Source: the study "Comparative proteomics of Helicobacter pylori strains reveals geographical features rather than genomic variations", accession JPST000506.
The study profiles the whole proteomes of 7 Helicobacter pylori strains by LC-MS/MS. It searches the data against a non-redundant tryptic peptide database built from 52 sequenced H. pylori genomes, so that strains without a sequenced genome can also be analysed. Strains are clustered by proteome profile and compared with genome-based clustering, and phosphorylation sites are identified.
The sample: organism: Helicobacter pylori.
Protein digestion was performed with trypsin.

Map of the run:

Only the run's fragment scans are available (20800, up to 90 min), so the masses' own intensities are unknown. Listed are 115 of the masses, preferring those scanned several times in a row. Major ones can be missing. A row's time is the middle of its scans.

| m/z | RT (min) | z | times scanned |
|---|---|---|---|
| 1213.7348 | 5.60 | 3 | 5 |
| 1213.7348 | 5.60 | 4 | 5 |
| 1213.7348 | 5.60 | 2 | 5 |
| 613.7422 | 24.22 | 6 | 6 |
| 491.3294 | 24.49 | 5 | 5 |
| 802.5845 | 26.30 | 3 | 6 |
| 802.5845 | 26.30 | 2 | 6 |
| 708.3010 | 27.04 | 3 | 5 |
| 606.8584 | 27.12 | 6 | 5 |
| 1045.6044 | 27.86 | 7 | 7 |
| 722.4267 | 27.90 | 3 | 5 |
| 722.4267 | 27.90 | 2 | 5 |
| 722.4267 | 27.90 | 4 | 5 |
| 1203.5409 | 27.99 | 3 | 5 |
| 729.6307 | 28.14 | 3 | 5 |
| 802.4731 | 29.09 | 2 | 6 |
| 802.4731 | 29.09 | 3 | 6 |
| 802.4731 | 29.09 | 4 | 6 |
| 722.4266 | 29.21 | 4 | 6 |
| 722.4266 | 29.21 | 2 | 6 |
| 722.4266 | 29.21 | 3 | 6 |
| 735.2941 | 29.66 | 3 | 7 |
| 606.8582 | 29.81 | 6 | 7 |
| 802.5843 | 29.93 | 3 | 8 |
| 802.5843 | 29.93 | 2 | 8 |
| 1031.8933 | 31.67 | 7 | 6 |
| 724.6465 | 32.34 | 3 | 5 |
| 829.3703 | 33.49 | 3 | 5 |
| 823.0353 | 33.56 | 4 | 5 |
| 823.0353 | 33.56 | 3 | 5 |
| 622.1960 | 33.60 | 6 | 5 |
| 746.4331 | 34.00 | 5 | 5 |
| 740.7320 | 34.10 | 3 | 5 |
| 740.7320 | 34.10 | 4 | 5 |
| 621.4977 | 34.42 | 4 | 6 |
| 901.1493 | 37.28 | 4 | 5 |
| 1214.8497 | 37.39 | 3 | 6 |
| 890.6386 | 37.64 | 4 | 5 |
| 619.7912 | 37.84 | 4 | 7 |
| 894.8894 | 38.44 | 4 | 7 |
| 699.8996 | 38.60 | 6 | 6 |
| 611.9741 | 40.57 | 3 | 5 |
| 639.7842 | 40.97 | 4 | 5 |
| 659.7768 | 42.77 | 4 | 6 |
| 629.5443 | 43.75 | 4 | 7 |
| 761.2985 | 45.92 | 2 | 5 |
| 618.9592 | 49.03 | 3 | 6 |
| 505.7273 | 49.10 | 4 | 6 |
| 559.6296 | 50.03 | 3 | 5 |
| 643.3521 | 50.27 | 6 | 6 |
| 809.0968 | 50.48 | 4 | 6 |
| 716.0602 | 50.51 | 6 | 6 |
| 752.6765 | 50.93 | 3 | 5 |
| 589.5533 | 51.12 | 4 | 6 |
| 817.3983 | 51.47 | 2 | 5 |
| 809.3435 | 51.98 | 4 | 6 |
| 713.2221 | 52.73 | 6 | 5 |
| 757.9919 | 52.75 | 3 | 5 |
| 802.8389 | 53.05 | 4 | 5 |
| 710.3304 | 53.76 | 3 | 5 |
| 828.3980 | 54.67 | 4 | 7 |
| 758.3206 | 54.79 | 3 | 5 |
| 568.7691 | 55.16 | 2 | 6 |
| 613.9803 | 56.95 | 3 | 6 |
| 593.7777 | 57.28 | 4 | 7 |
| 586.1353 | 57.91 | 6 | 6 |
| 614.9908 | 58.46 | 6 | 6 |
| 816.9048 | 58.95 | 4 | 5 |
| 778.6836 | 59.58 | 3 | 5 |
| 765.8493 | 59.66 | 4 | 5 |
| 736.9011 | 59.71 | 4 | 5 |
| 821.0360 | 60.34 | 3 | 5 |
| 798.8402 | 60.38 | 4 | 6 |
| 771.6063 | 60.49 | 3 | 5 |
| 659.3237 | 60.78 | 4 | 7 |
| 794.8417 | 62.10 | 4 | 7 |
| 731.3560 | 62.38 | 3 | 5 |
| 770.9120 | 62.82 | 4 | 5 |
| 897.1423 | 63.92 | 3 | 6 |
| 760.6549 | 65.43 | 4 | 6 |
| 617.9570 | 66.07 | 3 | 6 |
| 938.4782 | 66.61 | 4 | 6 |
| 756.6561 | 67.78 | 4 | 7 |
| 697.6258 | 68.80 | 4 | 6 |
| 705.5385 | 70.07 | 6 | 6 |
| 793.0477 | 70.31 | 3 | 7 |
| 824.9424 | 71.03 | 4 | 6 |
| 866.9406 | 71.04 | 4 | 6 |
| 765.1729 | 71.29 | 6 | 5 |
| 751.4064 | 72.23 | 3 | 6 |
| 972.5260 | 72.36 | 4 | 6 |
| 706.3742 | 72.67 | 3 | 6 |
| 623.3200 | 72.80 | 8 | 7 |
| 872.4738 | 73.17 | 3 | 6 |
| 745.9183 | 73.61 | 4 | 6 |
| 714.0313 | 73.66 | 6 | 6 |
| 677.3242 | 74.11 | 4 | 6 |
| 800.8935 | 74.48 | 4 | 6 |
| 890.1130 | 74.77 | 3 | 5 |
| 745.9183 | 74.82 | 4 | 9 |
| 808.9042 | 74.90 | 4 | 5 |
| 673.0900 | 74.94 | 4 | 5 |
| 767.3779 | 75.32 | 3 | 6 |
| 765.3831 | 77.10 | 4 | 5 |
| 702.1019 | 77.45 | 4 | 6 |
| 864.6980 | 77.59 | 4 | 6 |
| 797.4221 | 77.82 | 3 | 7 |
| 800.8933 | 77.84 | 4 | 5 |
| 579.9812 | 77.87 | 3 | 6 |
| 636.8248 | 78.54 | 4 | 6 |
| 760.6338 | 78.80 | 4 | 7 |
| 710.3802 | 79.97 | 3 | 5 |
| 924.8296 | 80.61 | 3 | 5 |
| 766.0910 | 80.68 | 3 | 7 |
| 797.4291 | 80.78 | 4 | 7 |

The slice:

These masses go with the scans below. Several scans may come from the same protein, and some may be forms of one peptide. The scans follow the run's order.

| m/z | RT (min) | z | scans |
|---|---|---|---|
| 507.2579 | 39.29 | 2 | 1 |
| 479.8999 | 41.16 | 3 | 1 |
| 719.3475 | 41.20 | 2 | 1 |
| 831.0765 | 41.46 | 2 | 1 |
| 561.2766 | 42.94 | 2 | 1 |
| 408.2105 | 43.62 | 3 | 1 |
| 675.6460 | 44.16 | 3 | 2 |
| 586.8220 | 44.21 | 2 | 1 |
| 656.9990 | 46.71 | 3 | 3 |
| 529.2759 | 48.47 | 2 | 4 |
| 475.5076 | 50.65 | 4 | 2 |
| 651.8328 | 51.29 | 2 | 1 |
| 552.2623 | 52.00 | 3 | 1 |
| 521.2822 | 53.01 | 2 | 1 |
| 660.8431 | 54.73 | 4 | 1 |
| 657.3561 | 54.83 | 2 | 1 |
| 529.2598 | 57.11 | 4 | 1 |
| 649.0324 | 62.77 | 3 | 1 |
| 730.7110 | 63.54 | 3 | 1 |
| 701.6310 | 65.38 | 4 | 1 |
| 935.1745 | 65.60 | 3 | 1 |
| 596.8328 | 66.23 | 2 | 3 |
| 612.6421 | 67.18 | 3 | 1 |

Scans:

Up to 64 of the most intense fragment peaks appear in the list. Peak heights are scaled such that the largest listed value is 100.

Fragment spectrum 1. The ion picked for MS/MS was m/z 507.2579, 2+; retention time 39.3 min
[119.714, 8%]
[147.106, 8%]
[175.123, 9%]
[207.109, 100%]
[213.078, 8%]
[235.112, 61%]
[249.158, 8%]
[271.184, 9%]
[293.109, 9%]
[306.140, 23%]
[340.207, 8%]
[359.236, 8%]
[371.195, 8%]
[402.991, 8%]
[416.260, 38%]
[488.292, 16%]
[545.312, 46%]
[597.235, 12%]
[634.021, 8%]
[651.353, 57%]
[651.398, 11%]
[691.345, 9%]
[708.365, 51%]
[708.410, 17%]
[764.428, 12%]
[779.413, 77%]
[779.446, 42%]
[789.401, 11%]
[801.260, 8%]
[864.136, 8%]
Ions assigned: 359.236 = y_3 +ALR, 416.260 = y_4 +G, 545.312 = y_5 +E, 708.365 = y_6 +Y, 779.413 = y_7 +A, 235.112 = b_2 +SF, 306.140 = b_3 +A, 691.345 = y_6-NH3, 207.109 = a_2
Call: SFAYEGALR, 99%

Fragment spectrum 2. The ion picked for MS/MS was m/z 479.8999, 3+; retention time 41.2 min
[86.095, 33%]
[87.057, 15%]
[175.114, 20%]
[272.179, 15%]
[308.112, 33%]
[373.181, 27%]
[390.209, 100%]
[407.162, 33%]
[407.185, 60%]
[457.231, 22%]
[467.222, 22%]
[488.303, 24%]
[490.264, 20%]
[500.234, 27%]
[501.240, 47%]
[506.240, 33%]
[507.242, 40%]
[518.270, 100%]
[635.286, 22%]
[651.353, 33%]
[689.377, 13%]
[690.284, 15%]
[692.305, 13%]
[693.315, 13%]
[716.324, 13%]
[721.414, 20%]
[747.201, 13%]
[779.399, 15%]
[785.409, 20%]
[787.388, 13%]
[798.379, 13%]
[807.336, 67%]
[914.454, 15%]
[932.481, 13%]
Ions assigned: 390.209 = y_3 +TNR, 518.270 = y_4 +Q, 308.112 = b_2 +FC(cam), 506.240 = b_4 +VV, 635.286 = b_5 +E, 692.305 = b_6 +G, 807.336 = b_7 +D, 373.181 = y_3-NH3, 501.240 = y_4-NH3, 86.095 = immonium L/I, 87.057 = immonium N
Call: FC(cam)VVEGDLQTNR, 99%

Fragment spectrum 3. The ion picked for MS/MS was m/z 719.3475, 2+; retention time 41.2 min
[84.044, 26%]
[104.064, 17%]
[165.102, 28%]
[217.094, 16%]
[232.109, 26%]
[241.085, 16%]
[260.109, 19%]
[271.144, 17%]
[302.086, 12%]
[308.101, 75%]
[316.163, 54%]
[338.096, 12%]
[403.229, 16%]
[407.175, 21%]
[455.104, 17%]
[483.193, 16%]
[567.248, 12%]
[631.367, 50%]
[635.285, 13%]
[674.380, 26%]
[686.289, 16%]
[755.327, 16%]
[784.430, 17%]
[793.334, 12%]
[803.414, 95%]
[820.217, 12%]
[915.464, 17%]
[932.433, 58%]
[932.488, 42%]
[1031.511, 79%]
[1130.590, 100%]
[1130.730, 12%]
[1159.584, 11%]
Ions assigned: 803.414 = y_7, 932.433 = y_8 +E, 1031.511 = y_9 +V, 1130.590 = y_10 +V, 308.101 = b_2 +FC(cam), 407.175 = b_3 +V, 635.285 = b_5 +VE, 84.044 = immonium E-H2O
Call: FC(cam)VVEGDLQTNR, 90%

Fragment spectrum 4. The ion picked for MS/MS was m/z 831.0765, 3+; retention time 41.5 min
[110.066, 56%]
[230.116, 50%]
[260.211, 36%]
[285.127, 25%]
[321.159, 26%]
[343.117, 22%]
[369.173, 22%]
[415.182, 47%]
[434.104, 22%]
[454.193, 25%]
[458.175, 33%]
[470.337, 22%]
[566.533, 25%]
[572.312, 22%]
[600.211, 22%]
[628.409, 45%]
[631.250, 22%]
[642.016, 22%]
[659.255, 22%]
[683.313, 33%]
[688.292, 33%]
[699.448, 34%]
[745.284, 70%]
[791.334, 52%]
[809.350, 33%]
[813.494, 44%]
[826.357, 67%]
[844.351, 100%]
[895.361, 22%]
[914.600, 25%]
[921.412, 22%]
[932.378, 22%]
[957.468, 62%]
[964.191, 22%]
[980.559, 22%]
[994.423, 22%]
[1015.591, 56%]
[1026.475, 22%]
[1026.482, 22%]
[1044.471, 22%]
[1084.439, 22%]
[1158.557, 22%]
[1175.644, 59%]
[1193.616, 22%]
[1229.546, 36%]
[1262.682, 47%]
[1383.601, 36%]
Ions assigned: 470.337 = y_4, 628.409 = y_6 +SA, 699.448 = y_7 +A, 813.494 = y_8 +N, 1015.591 = y_10 +TT, 415.182 = b_3 +NYH, 745.284 = b_6 +NES, 844.351 = b_7 +V, 1044.471 = b_9 +IS, 1229.546 = b_11 +NA, 826.357 = b_7-H2O, 1026.475 = b_9-H2O, 230.116 = int(ASA)
Call: NYHNESVISNASC(cam)TTNASAPLLK, 90%

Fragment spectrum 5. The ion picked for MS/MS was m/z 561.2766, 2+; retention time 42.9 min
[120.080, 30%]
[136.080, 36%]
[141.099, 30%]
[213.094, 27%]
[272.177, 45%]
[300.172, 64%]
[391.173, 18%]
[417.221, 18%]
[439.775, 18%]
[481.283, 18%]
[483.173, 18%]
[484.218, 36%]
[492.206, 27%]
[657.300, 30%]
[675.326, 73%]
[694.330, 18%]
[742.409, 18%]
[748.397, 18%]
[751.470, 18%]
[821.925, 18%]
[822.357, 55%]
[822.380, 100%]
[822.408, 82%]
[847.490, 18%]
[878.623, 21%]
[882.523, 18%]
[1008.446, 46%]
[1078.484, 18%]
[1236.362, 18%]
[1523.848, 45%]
Ions assigned: 417.221 = y_3 +NQR, 822.380 = y_6 +FEE, 1008.446 = y_7 +W, 300.172 = b_2 +IW, 657.300 = y_5-H2O, 272.177 = a_2, 120.080 = immonium F
Call: IWFEENQR, 90%

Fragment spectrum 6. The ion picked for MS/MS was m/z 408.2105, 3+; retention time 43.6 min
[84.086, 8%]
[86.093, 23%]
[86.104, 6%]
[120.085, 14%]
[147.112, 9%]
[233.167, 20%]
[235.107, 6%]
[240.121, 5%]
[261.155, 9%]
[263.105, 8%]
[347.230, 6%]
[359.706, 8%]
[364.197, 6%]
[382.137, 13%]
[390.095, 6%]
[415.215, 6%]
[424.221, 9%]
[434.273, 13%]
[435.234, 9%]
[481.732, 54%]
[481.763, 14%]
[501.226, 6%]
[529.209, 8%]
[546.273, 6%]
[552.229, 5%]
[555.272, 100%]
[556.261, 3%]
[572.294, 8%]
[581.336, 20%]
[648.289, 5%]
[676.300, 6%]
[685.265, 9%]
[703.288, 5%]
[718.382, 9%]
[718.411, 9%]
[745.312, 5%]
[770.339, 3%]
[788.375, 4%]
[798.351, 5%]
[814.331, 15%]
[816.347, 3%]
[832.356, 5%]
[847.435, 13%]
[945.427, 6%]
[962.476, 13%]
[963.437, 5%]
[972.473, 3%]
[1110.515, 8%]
Ions assigned: 147.112 = y_1 +K, 347.230 = y_3 +SL, 581.336 = y_5 +FS, 718.382 = y_6 +H, 847.435 = y_7 +E, 424.221 = y_7²⁺, 962.476 = y_8 +D, 481.732 = y_8²⁺, 555.272 = y_9²⁺ +F, 261.155 = b_2 +LF, 963.437 = b_8, 415.215 = y_7-H2O²⁺, 945.427 = b_8-H2O, 233.167 = a_2, 235.107 = int(FS), 263.105 = int(FD), 382.137 = int(DEH), 529.209 = int(FDEH), 86.093 = immonium L/I
Call: LFDEHFSSLK, 99%

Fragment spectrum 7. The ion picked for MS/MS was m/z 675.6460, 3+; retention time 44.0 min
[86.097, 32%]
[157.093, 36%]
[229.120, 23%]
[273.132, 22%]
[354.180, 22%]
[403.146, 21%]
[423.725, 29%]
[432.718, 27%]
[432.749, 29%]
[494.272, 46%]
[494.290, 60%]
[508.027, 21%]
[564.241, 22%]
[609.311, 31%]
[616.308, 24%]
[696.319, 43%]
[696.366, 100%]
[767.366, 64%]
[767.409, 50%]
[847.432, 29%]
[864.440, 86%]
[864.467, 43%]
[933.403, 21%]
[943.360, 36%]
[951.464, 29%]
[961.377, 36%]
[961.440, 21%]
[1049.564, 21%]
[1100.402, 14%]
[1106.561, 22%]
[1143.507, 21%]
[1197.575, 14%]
Ions assigned: 494.272 = y_4, 609.311 = y_5 +D, 696.319 = y_6 +S, 767.366 = y_7 +A, 432.718 = y_8²⁺ +P, 951.464 = y_9 +S, 229.120 = b_2 +ID, 961.377 = b_9, 943.360 = b_9-H2O, 403.146 = int(DGET), 86.097 = immonium L/I
Call: IDGETNTDDLSPASDAFTR, 90%

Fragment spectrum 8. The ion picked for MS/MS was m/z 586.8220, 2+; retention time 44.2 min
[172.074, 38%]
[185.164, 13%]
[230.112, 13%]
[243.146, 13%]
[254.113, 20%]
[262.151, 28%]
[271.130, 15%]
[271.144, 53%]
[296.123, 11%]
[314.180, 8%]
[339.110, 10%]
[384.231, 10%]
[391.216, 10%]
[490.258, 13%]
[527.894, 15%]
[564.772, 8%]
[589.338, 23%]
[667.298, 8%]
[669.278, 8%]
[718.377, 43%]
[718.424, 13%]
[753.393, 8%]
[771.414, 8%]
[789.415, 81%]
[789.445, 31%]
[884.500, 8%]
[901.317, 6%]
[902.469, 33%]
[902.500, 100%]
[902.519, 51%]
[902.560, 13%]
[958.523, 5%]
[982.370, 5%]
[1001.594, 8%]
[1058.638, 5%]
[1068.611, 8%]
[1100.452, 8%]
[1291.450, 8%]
Ions assigned: 262.151 = y_2 +SR, 490.258 = y_4 +VE, 589.338 = y_5 +V, 718.377 = y_6 +E, 789.415 = y_7 +A, 902.500 = y_8 +L, 172.074 = b_2 +NG, 271.144 = b_3 +V, 384.231 = b_4 +L, 771.414 = y_7-H2O, 884.500 = y_8-H2O, 254.113 = b_3-NH3, 243.146 = a_3
Call: NGVLAEVVESR, 99%

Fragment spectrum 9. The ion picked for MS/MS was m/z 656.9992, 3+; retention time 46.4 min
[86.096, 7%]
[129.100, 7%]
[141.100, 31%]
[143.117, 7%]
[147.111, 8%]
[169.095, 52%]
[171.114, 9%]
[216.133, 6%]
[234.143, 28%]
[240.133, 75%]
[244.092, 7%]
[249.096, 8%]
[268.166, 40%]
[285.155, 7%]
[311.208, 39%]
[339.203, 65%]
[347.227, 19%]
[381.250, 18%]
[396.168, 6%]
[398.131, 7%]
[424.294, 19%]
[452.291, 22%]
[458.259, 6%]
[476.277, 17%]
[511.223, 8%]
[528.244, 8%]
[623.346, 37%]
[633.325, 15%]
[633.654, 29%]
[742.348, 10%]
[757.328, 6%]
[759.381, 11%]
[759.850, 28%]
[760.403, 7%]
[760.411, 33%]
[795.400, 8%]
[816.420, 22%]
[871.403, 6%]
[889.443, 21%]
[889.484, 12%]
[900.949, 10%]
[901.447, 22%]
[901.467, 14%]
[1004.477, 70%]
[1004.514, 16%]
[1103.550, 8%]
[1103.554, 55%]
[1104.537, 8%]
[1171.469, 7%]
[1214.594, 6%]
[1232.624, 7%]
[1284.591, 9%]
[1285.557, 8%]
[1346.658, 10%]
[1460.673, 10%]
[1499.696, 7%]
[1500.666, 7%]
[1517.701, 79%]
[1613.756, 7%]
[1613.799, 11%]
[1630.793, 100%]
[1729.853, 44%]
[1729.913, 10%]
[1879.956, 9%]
Ions assigned: 147.111 = y_1 +K, 234.143 = y_2 +S, 347.227 = y_3 +L, 476.277 = y_4 +E, 760.403 = y_6 +HF, 889.443 = y_7 +E, 1004.477 = y_8 +D, 1103.550 = y_9 +V, 1460.673 = y_12 +NNE, 1517.701 = y_13 +G, 1630.793 = y_14 +L, 1729.853 = y_15 +V, 900.949 = y_16²⁺ +A, 169.095 = b_2 +AP, 240.133 = b_3 +A, 339.203 = b_4 +V, 452.291 = b_5 +L, 623.346 = b_7 +GN, 1346.658 = b_13, 216.133 = y_2-H2O, 458.259 = y_4-H2O, 1214.594 = y_10-H2O, 1499.696 = y_13-H2O, 1500.666 = y_13-NH3, 1613.756 = y_14-NH3, 1879.956 = y_17-H2O, 141.100 = a_2, 311.208 = a_4, 424.294 = a_5, 143.117 = int(AV-CO), 171.114 = int(AV), 268.166 = int(PAV), 285.155 = int(LGN), 381.250 = int(PAVL), 86.096 = immonium L/I
Call: APAVLGNNEVDEHFELSK, 99%

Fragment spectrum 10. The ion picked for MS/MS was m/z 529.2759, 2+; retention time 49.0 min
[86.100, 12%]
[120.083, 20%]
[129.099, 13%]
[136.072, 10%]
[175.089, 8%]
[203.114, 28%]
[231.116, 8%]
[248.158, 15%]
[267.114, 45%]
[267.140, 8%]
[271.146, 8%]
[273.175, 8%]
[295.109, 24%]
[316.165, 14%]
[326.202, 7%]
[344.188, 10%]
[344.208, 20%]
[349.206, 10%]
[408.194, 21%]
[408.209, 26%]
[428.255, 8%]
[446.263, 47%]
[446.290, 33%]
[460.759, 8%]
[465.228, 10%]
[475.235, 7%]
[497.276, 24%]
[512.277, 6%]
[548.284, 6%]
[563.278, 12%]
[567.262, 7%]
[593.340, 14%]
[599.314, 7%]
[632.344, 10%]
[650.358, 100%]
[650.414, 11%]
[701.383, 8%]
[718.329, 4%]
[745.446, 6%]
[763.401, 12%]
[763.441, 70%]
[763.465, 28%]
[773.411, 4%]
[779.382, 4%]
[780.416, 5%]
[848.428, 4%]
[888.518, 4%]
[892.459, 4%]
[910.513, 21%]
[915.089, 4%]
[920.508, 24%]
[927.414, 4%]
Ions assigned: 593.340 = y_5, 650.358 = y_6 +G, 763.441 = y_7 +L, 910.513 = y_8 +F, 295.109 = b_2 +M(ox)F, 408.194 = b_3 +L, 465.228 = b_4 +G, 632.344 = y_6-H2O, 231.116 = b_2-CH4SO, 267.114 = a_2, 497.276 = precursor-CH4SO²⁺, 86.100 = immonium L/I, 120.083 = immonium F
Call: M(ox)FLGLEGFK, 98%

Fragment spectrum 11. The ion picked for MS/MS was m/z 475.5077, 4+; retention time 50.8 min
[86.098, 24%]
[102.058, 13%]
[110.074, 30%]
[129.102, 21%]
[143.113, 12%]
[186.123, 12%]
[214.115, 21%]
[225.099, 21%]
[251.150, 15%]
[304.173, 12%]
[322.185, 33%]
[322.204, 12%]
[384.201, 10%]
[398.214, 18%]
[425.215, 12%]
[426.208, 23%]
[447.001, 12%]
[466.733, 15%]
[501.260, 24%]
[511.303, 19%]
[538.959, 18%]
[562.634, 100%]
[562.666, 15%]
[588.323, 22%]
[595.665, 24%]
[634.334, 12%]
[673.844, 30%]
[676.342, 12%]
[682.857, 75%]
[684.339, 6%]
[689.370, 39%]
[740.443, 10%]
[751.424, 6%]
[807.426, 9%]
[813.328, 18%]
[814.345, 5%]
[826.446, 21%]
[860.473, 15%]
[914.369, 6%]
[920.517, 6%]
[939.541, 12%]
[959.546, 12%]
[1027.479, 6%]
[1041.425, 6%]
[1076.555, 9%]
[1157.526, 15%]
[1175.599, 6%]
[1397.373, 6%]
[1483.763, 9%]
Ions assigned: 588.323 = y_4, 826.446 = y_6 +HT, 634.334 = y_11²⁺, 682.857 = y_12²⁺ +P, 501.260 = y_13³⁺ +H, 538.959 = y_14³⁺ +L, 562.634 = y_15³⁺ +A, 595.665 = y_16³⁺ +V, 214.115 = b_3 +GGV, 689.370 = b_8, 673.844 = y_12-H2O²⁺, 1483.763 = y_13-H2O, 186.123 = a_3, 251.150 = int(LH), 322.185 = int(ALH), 86.098 = immonium L/I, 110.074 = immonium H
Call: GGVALHPGDGVIHTWLNR, 99%

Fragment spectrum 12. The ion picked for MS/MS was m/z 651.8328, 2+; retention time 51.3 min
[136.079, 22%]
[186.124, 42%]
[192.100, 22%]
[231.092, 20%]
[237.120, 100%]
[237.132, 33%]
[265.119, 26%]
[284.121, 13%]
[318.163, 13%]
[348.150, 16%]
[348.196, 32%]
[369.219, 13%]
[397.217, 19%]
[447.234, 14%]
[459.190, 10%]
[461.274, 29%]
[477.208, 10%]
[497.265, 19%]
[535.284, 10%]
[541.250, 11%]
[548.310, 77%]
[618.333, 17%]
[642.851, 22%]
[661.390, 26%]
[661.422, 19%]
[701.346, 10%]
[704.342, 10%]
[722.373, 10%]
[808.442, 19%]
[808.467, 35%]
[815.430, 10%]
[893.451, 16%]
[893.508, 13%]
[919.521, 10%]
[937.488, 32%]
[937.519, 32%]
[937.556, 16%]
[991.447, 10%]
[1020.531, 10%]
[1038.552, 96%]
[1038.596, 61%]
Ions assigned: 461.274 = y_5, 548.310 = y_6 +S, 661.390 = y_7 +L, 808.467 = y_8 +F, 937.488 = y_9 +E, 1038.552 = y_10 +T, 265.119 = b_2 +TY, 1020.531 = y_10-H2O, 348.150 = b_3-H2O, 237.120 = a_2, 348.196 = int(FLS)
Call: TYTEFLSLGGSK, 99%

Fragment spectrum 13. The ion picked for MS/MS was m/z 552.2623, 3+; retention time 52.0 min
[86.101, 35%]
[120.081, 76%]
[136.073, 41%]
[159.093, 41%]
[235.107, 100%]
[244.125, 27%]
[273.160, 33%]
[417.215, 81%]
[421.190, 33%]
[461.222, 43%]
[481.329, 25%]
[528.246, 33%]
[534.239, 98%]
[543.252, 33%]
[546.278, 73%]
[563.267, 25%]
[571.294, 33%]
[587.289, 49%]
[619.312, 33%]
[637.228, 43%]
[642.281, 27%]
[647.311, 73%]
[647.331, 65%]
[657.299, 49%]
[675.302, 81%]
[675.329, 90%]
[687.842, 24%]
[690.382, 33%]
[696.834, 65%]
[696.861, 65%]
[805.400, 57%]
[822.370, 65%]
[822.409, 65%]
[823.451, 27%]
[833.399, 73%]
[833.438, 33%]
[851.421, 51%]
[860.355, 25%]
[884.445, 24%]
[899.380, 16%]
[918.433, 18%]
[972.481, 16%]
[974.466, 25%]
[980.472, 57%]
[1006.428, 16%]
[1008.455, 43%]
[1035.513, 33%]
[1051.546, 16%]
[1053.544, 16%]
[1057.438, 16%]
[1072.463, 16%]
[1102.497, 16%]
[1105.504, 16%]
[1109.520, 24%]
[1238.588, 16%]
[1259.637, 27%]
Compared with scan 5, this peptide measures about 533.23 Da heavier. The peaks in common include that scan's y_3, y_6 and y_7. Shifted by that mass: that scan's b_2 to 833.399 (b_6 here).
Ions assigned: 417.215 = y_3 +NQR, 675.302 = y_5 +EE, 822.370 = y_6 +F, 1008.455 = y_7 +W, 696.834 = y_10²⁺ +DRI, 534.239 = b_4, 647.311 = b_5 +I, 833.399 = b_6 +W, 980.472 = b_7 +F, 1109.520 = b_8 +E, 528.246 = y_4-H2O, 657.299 = y_5-H2O, 1259.637 = y_9-H2O, 687.842 = y_10-H2O²⁺, 235.107 = a_2, 805.400 = a_6, 571.294 = int(DRIW), 120.081 = immonium F, 159.093 = immonium W
Call: DFDRIWFEENQR, 99%

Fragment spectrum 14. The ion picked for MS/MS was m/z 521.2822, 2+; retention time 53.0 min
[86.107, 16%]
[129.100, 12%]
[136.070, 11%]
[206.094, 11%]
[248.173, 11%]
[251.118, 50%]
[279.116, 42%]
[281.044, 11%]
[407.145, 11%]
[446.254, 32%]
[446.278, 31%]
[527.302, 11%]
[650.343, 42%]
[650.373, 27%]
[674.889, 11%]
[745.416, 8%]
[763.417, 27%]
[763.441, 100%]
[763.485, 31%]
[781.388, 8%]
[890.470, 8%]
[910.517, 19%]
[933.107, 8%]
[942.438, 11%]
Compared with scan 10, this peptide measures about 15.99 Da lighter. The peaks in common include scan 10's y_6, y_7 and y_8. Moved by the same mass: that scan's b_2 to 279.116.
Ions assigned: 650.343 = y_6, 763.441 = y_7 +L, 910.517 = y_8 +F, 279.116 = b_2 +MF, 745.416 = y_7-H2O, 251.118 = a_2
Call: MFLGLEGFK, 90%

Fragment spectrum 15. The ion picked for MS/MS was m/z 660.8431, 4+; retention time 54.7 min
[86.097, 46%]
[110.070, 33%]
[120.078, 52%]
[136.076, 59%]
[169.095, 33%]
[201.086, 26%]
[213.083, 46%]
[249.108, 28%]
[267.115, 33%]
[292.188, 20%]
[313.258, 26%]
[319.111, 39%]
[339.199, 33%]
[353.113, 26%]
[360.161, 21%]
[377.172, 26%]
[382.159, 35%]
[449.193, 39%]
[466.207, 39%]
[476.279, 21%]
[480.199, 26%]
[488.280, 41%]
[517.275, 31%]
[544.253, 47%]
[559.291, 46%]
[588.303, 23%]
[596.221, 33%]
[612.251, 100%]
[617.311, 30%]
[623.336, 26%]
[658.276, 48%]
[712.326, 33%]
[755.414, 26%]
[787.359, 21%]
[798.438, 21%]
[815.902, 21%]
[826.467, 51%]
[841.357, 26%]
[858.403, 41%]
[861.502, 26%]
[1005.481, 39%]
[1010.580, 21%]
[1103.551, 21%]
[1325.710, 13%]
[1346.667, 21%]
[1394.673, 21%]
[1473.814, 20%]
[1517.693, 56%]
Against scan 9, the neutral mass is about 671.37 Da heavier. The peaks in common include scan 9's y_4, y_9 and y_13. Shifted by that mass: scan 9's b_4 to 1010.580 (b_10 here).
Ions assigned: 476.279 = y_4, 623.336 = y_5 +F, 1103.551 = y_9, 1517.693 = y_13, 815.902 = y_14²⁺ +L, 1010.580 = b_10, 86.097 = immonium L/I, 110.070 = immonium H
Call: LAPDFKAPAVLGNNEVDEHFELSK, 60%

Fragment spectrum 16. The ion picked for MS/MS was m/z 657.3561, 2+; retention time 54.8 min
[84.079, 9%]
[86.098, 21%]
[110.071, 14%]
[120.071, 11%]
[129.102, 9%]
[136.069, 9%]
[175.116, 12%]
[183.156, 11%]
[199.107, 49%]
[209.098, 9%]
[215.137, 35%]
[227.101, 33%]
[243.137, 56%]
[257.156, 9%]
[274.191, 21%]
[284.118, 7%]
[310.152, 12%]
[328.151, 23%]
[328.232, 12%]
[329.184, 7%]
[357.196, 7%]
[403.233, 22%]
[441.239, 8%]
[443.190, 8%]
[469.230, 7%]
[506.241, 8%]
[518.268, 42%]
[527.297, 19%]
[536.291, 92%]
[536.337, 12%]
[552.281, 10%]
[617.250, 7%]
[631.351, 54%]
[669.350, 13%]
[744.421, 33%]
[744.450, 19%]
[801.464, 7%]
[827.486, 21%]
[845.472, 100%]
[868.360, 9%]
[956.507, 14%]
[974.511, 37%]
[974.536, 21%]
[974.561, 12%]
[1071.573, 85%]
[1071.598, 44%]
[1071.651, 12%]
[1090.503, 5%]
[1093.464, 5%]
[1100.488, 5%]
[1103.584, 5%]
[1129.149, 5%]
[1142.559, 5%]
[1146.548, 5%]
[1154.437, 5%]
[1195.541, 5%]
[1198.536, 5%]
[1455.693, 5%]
Ions assigned: 175.116 = y_1 +R, 274.191 = y_2 +V, 403.233 = y_3 +E, 631.351 = y_5 +LD, 744.421 = y_6 +L, 845.472 = y_7 +T, 974.511 = y_8 +E, 1071.573 = y_9 +P, 536.291 = y_9²⁺, 243.137 = b_2 +LE, 469.230 = b_4 +PE, 257.156 = y_2-NH3, 956.507 = y_8-H2O, 215.137 = a_2, 441.239 = a_4, 328.151 = int(PET), 669.350 = int(PETLLD), 86.098 = immonium L/I
Call: LEPETLLDEVR, 99%

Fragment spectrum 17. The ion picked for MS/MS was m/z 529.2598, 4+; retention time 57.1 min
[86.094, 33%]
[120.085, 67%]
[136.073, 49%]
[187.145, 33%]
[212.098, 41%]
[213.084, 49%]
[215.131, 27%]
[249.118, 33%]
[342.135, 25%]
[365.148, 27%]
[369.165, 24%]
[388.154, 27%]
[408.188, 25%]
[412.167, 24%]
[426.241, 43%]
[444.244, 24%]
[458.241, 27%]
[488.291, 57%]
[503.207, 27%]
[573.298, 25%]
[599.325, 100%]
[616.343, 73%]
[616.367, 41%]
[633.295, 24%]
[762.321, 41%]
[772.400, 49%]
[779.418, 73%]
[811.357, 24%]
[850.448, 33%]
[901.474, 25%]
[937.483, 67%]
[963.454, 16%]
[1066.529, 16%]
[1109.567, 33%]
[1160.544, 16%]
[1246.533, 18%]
Ions assigned: 488.291 = y_4, 616.343 = y_5 +Q, 779.418 = y_6 +Y, 850.448 = y_7 +A, 937.483 = y_8 +S, 1066.529 = y_9 +E, 444.244 = b_4, 573.298 = b_5 +E, 772.400 = b_7 +AQ, 599.325 = y_5-NH3, 426.241 = b_4-H2O, 1160.544 = b_10-NH3, 187.145 = a_2, 86.094 = immonium L/I, 120.085 = immonium F, 136.073 = immonium Y
Call: TLQTEAQEFESAYQNNLK, 90%

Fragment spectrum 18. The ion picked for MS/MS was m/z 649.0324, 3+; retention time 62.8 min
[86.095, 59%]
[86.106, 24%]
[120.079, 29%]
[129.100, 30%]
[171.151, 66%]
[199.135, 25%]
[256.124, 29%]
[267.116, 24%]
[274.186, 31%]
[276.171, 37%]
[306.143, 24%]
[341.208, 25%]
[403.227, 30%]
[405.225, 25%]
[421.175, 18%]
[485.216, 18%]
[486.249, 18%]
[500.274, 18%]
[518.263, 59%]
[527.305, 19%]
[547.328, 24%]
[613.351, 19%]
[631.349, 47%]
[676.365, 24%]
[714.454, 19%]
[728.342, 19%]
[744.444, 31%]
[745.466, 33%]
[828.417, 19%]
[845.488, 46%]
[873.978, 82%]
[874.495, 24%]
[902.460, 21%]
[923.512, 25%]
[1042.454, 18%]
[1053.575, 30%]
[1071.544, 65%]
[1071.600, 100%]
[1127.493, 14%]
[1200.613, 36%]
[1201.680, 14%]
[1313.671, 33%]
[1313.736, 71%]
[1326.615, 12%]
Compared with scan 16, this peptide measures about 631.38 Da heavier. Shared peaks include that scan's y_2, y_3, y_5 and y_7.
Ions assigned: 274.186 = y_2 +VR, 403.227 = y_3 +E, 518.263 = y_4 +D, 631.349 = y_5 +L, 744.444 = y_6 +L, 845.488 = y_7 +T, 1200.613 = y_10 +EPE, 1313.671 = y_11 +L, 873.978 = y_15²⁺, 923.512 = y_16²⁺ +V, 745.466 = b_7, 874.495 = b_8 +E, 1053.575 = y_9-H2O, 171.151 = a_2, 276.171 = int(FK), 86.095 = immonium L/I, 120.079 = immonium F
Call: VVSAFKLEPETLLDEVR, 99%

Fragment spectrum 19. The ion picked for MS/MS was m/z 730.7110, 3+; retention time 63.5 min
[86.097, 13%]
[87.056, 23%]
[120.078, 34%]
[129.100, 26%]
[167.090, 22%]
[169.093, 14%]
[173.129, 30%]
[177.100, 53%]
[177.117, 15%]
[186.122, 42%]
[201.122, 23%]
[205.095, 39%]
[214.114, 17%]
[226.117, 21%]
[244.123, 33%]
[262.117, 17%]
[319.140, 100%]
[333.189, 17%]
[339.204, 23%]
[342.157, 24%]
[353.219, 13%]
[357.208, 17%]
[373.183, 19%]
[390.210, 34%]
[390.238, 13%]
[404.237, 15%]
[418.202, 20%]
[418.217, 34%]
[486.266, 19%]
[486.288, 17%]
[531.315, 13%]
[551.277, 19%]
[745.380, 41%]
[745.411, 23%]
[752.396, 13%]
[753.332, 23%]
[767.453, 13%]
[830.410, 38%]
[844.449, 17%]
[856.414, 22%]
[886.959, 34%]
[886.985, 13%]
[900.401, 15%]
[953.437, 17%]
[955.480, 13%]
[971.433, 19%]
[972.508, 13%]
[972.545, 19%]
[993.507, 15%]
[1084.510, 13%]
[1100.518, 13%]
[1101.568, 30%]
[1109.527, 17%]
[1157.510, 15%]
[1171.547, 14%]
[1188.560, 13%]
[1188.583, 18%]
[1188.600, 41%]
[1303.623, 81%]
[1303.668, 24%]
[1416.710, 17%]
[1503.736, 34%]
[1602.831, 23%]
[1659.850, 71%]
Ions assigned: 333.189 = y_2 +WK, 745.380 = y_5 +H(cam)FA, 844.449 = y_6 +V, 972.508 = y_7 +Q, 1101.568 = y_8 +E, 551.277 = y_8²⁺, 1188.583 = y_9 +S, 1303.623 = y_10 +D, 1416.710 = y_11 +I, 1503.736 = y_12 +S, 830.410 = y_14²⁺ +GV, 886.959 = y_15²⁺ +I, 993.507 = y_17²⁺ +NV, 205.095 = b_2 +GF, 319.140 = b_3 +N, 418.202 = b_4 +V, 955.480 = y_7-NH3, 1084.510 = y_8-NH3, 1171.547 = y_9-NH3, 177.100 = a_2, 173.129 = int(SI-CO), 201.122 = int(SI), 342.157 = int(H(cam)F), 86.097 = immonium L/I, 87.056 = immonium N, 120.078 = immonium F
Call: GFNVIGVSIDSEQVH(cam)FAWK, 70%

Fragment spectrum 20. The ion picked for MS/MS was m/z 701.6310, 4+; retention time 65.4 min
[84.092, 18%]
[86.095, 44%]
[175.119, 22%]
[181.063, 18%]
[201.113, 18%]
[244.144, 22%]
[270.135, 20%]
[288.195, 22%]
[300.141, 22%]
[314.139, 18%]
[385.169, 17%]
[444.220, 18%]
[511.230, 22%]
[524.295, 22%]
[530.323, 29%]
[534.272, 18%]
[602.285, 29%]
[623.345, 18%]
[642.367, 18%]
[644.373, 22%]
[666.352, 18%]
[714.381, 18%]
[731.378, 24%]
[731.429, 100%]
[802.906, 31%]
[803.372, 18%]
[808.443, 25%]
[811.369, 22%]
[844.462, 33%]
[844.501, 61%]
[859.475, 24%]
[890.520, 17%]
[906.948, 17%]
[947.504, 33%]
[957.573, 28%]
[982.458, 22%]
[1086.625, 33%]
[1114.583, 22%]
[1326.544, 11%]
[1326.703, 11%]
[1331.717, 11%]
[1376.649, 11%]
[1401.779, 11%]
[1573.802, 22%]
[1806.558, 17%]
Ions assigned: 175.119 = y_1 +R, 530.323 = y_4 +EIL, 644.373 = y_5 +N, 844.501 = y_7 +IS, 957.573 = y_8 +I, 1086.625 = y_9 +E, 1401.779 = y_12 +SDI, 623.345 = b_5, 947.504 = b_9, 1331.717 = b_13, 666.352 = b_13²⁺, 802.906 = b_16²⁺ +ASD, 714.381 = y_6-NH3, 86.095 = immonium L/I
Call: IMIHQPLGGAQGQASDIEIISNEILR, 90%

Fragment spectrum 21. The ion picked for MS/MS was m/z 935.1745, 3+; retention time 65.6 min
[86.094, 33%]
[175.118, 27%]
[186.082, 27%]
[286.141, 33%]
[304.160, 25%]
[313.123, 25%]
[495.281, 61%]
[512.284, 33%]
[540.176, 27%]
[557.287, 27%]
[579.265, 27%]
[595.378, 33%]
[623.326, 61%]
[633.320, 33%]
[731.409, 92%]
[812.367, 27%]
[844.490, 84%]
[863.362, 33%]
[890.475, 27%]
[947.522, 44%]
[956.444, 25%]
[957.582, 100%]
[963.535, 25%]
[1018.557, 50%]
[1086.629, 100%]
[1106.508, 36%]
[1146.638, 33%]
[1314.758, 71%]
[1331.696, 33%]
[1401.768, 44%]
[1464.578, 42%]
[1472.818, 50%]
Same neutral mass as scan 20, in a different charge state and at about the same time. Shared peaks include that scan's b_9, b_13, y_1, y_7, y_8, y_9 and y_12.
Ions assigned: 175.118 = y_1 +R, 731.409 = y_6, 844.490 = y_7 +I, 957.582 = y_8 +I, 1086.629 = y_9 +E, 1314.758 = y_11 +DI, 1401.768 = y_12 +S, 1472.818 = y_13 +A, 495.281 = b_4, 623.326 = b_5 +Q, 890.475 = b_8 +PLG, 947.522 = b_9 +G, 1018.557 = b_10 +A, 1146.638 = b_11 +Q, 1331.696 = b_13 +GQ, 86.094 = immonium L/I
Call: IMIHQPLGGAQGQASDIEIISNEILR, 90%

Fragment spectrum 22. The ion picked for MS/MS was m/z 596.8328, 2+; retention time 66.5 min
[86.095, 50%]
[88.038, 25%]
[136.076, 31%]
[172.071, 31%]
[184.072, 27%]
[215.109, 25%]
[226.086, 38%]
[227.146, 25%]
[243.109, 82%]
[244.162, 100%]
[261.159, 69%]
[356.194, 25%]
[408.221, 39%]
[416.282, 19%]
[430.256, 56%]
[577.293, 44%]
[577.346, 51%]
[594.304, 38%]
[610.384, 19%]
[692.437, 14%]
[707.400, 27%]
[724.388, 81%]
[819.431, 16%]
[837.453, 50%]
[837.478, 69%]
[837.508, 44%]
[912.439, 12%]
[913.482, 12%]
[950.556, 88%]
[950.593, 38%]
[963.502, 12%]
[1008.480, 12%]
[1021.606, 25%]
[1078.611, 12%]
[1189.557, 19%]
Ions assigned: 244.162 = y_2 +PK, 724.388 = y_5 +FFW, 837.478 = y_6 +L, 950.556 = y_7 +I, 1021.606 = y_8 +A, 1078.611 = y_9 +G, 172.071 = b_2 +NG, 243.109 = b_3 +A, 356.194 = b_4 +I, 226.086 = b_3-NH3, 261.159 = int(LF), 86.095 = immonium L/I
Call: NGAILFFWPK, 99%

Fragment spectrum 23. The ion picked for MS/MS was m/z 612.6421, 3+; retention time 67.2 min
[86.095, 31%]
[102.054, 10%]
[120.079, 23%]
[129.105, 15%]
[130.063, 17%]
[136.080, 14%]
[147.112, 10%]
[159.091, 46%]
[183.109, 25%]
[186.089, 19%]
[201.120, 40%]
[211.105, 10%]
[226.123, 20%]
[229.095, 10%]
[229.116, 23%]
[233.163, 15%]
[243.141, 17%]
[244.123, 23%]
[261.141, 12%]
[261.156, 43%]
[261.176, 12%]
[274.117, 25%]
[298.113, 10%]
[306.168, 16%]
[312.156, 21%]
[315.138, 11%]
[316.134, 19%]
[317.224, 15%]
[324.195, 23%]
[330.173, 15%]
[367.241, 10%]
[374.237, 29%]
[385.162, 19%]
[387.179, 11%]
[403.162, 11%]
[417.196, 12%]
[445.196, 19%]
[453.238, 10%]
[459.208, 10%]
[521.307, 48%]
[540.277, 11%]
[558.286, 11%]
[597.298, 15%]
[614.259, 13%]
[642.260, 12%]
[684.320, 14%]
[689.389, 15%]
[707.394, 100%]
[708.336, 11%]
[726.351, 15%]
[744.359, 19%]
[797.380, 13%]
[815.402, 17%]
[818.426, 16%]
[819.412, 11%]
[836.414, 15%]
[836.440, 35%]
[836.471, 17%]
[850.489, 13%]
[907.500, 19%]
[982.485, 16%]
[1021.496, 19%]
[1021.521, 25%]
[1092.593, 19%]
Ions assigned: 147.112 = y_1 +K, 261.156 = y_2 +N, 374.237 = y_3 +L, 521.307 = y_4 +F, 707.394 = y_5 +W, 836.440 = y_6 +E, 1021.521 = y_8 +NA, 229.116 = b_2 +EV, 558.286 = b_5 +LES, 744.359 = b_6 +W, 815.402 = b_7 +A, 818.426 = y_6-H2O, 819.412 = y_6-NH3, 211.105 = b_2-H2O, 324.195 = b_3-H2O, 453.238 = b_4-H2O, 726.351 = b_6-H2O, 797.380 = b_7-H2O, 102.054 = a_1, 201.120 = a_2, 186.089 = int(AN), 274.117 = int(SW), 403.162 = int(ESW), 86.095 = immonium L/I, 120.079 = immonium F, 159.091 = immonium W
Call: EVLESWANAEWFLNK, 99%

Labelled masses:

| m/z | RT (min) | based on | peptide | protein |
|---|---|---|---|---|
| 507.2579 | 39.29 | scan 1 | SFAYEGALR | 3-oxoacyl-[acyl-carrier-protein] reductase (A0A2Z2P3V0) |
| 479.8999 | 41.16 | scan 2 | FC(cam)VVEGDLQTNR | hypB |
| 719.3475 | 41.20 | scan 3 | FC(cam)VVEGDLQTNR | hypB |
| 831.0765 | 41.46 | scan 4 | NYHNESVISNASC(cam)TTNASAPLLK | a variant or close relative of Type I glyceraldehyde-3-phosphate dehydrogenase (A0AB73QEW8) |
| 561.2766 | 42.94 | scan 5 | IWFEENQR | M3 family oligoendopeptidase (A0A7K1NZH6) |
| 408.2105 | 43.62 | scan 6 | LFDEHFSSLK | M3 family oligoendopeptidase (A0A7K1NZH6) |
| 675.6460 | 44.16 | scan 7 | IDGETNTDDLSPASDAFTR | acnB |
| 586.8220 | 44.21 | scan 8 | NGVLAEVVESR | a variant or close relative of HP_1037 |
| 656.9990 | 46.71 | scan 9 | APAVLGNNEVDEHFELSK | ahpC |
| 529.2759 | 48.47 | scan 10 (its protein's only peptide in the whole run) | M(ox)FLGLEGFK | VirB4 family type IV secretion system protein (A0AAW9KMS3) (rests on one peptide) |
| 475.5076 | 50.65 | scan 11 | GGVALHPGDGVIHTWLNR | acnB |
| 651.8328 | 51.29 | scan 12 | TYTEFLSLGGSK | M3 family oligoendopeptidase (A0A7K1NZH6) |
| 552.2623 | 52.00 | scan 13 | DFDRIWFEENQR | M3 family oligoendopeptidase (A0A7K1NZH6) |
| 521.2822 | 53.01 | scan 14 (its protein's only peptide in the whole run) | MFLGLEGFK | VirB4 family type IV secretion system protein (A0AAW9KMS3) (rests on one peptide) |
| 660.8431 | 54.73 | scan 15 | LAPDFKAPAVLGNNEVDEHFELSK (uncertain) | ahpC, if the peptide is right |
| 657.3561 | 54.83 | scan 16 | LEPETLLDEVR | acnB |
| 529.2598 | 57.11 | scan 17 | TLQTEAQEFESAYQNNLK | M3 family oligoendopeptidase (A0A7K1NZH6) |
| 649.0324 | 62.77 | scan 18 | VVSAFKLEPETLLDEVR | a variant or close relative of acnB |
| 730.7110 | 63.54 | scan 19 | GFNVIGVSIDSEQVH(cam)FAWK (uncertain) | ahpC, if the peptide is right |
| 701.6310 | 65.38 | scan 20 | IMIHQPLGGAQGQASDIEIISNEILR | clpP |
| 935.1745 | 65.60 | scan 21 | IMIHQPLGGAQGQASDIEIISNEILR | clpP |
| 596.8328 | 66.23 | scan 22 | NGAILFFWPK | a variant or close relative of ahpC |
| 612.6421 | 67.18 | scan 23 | EVLESWANAEWFLNK | acnB |

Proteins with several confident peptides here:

- Scans 5, 6, 12, 13 and 17: 5 peptides of M3 family oligoendopeptidase (F7218_01730, A0A7K1NZH6). These scans cover residues 24-41, 159-168, 457-468 and 525-536 of its 578 residues.
- Scans 7, 11, 16, 18 and 23: 5 peptides of Aconitate hydratase B (acnB, P56418) or of its close relatives.
- Scans 9 and 22: 2 peptides of Alkyl hydroperoxide reductase C (ahpC, P56876) or of its close relatives. Scans 15 and 19 may belong here too.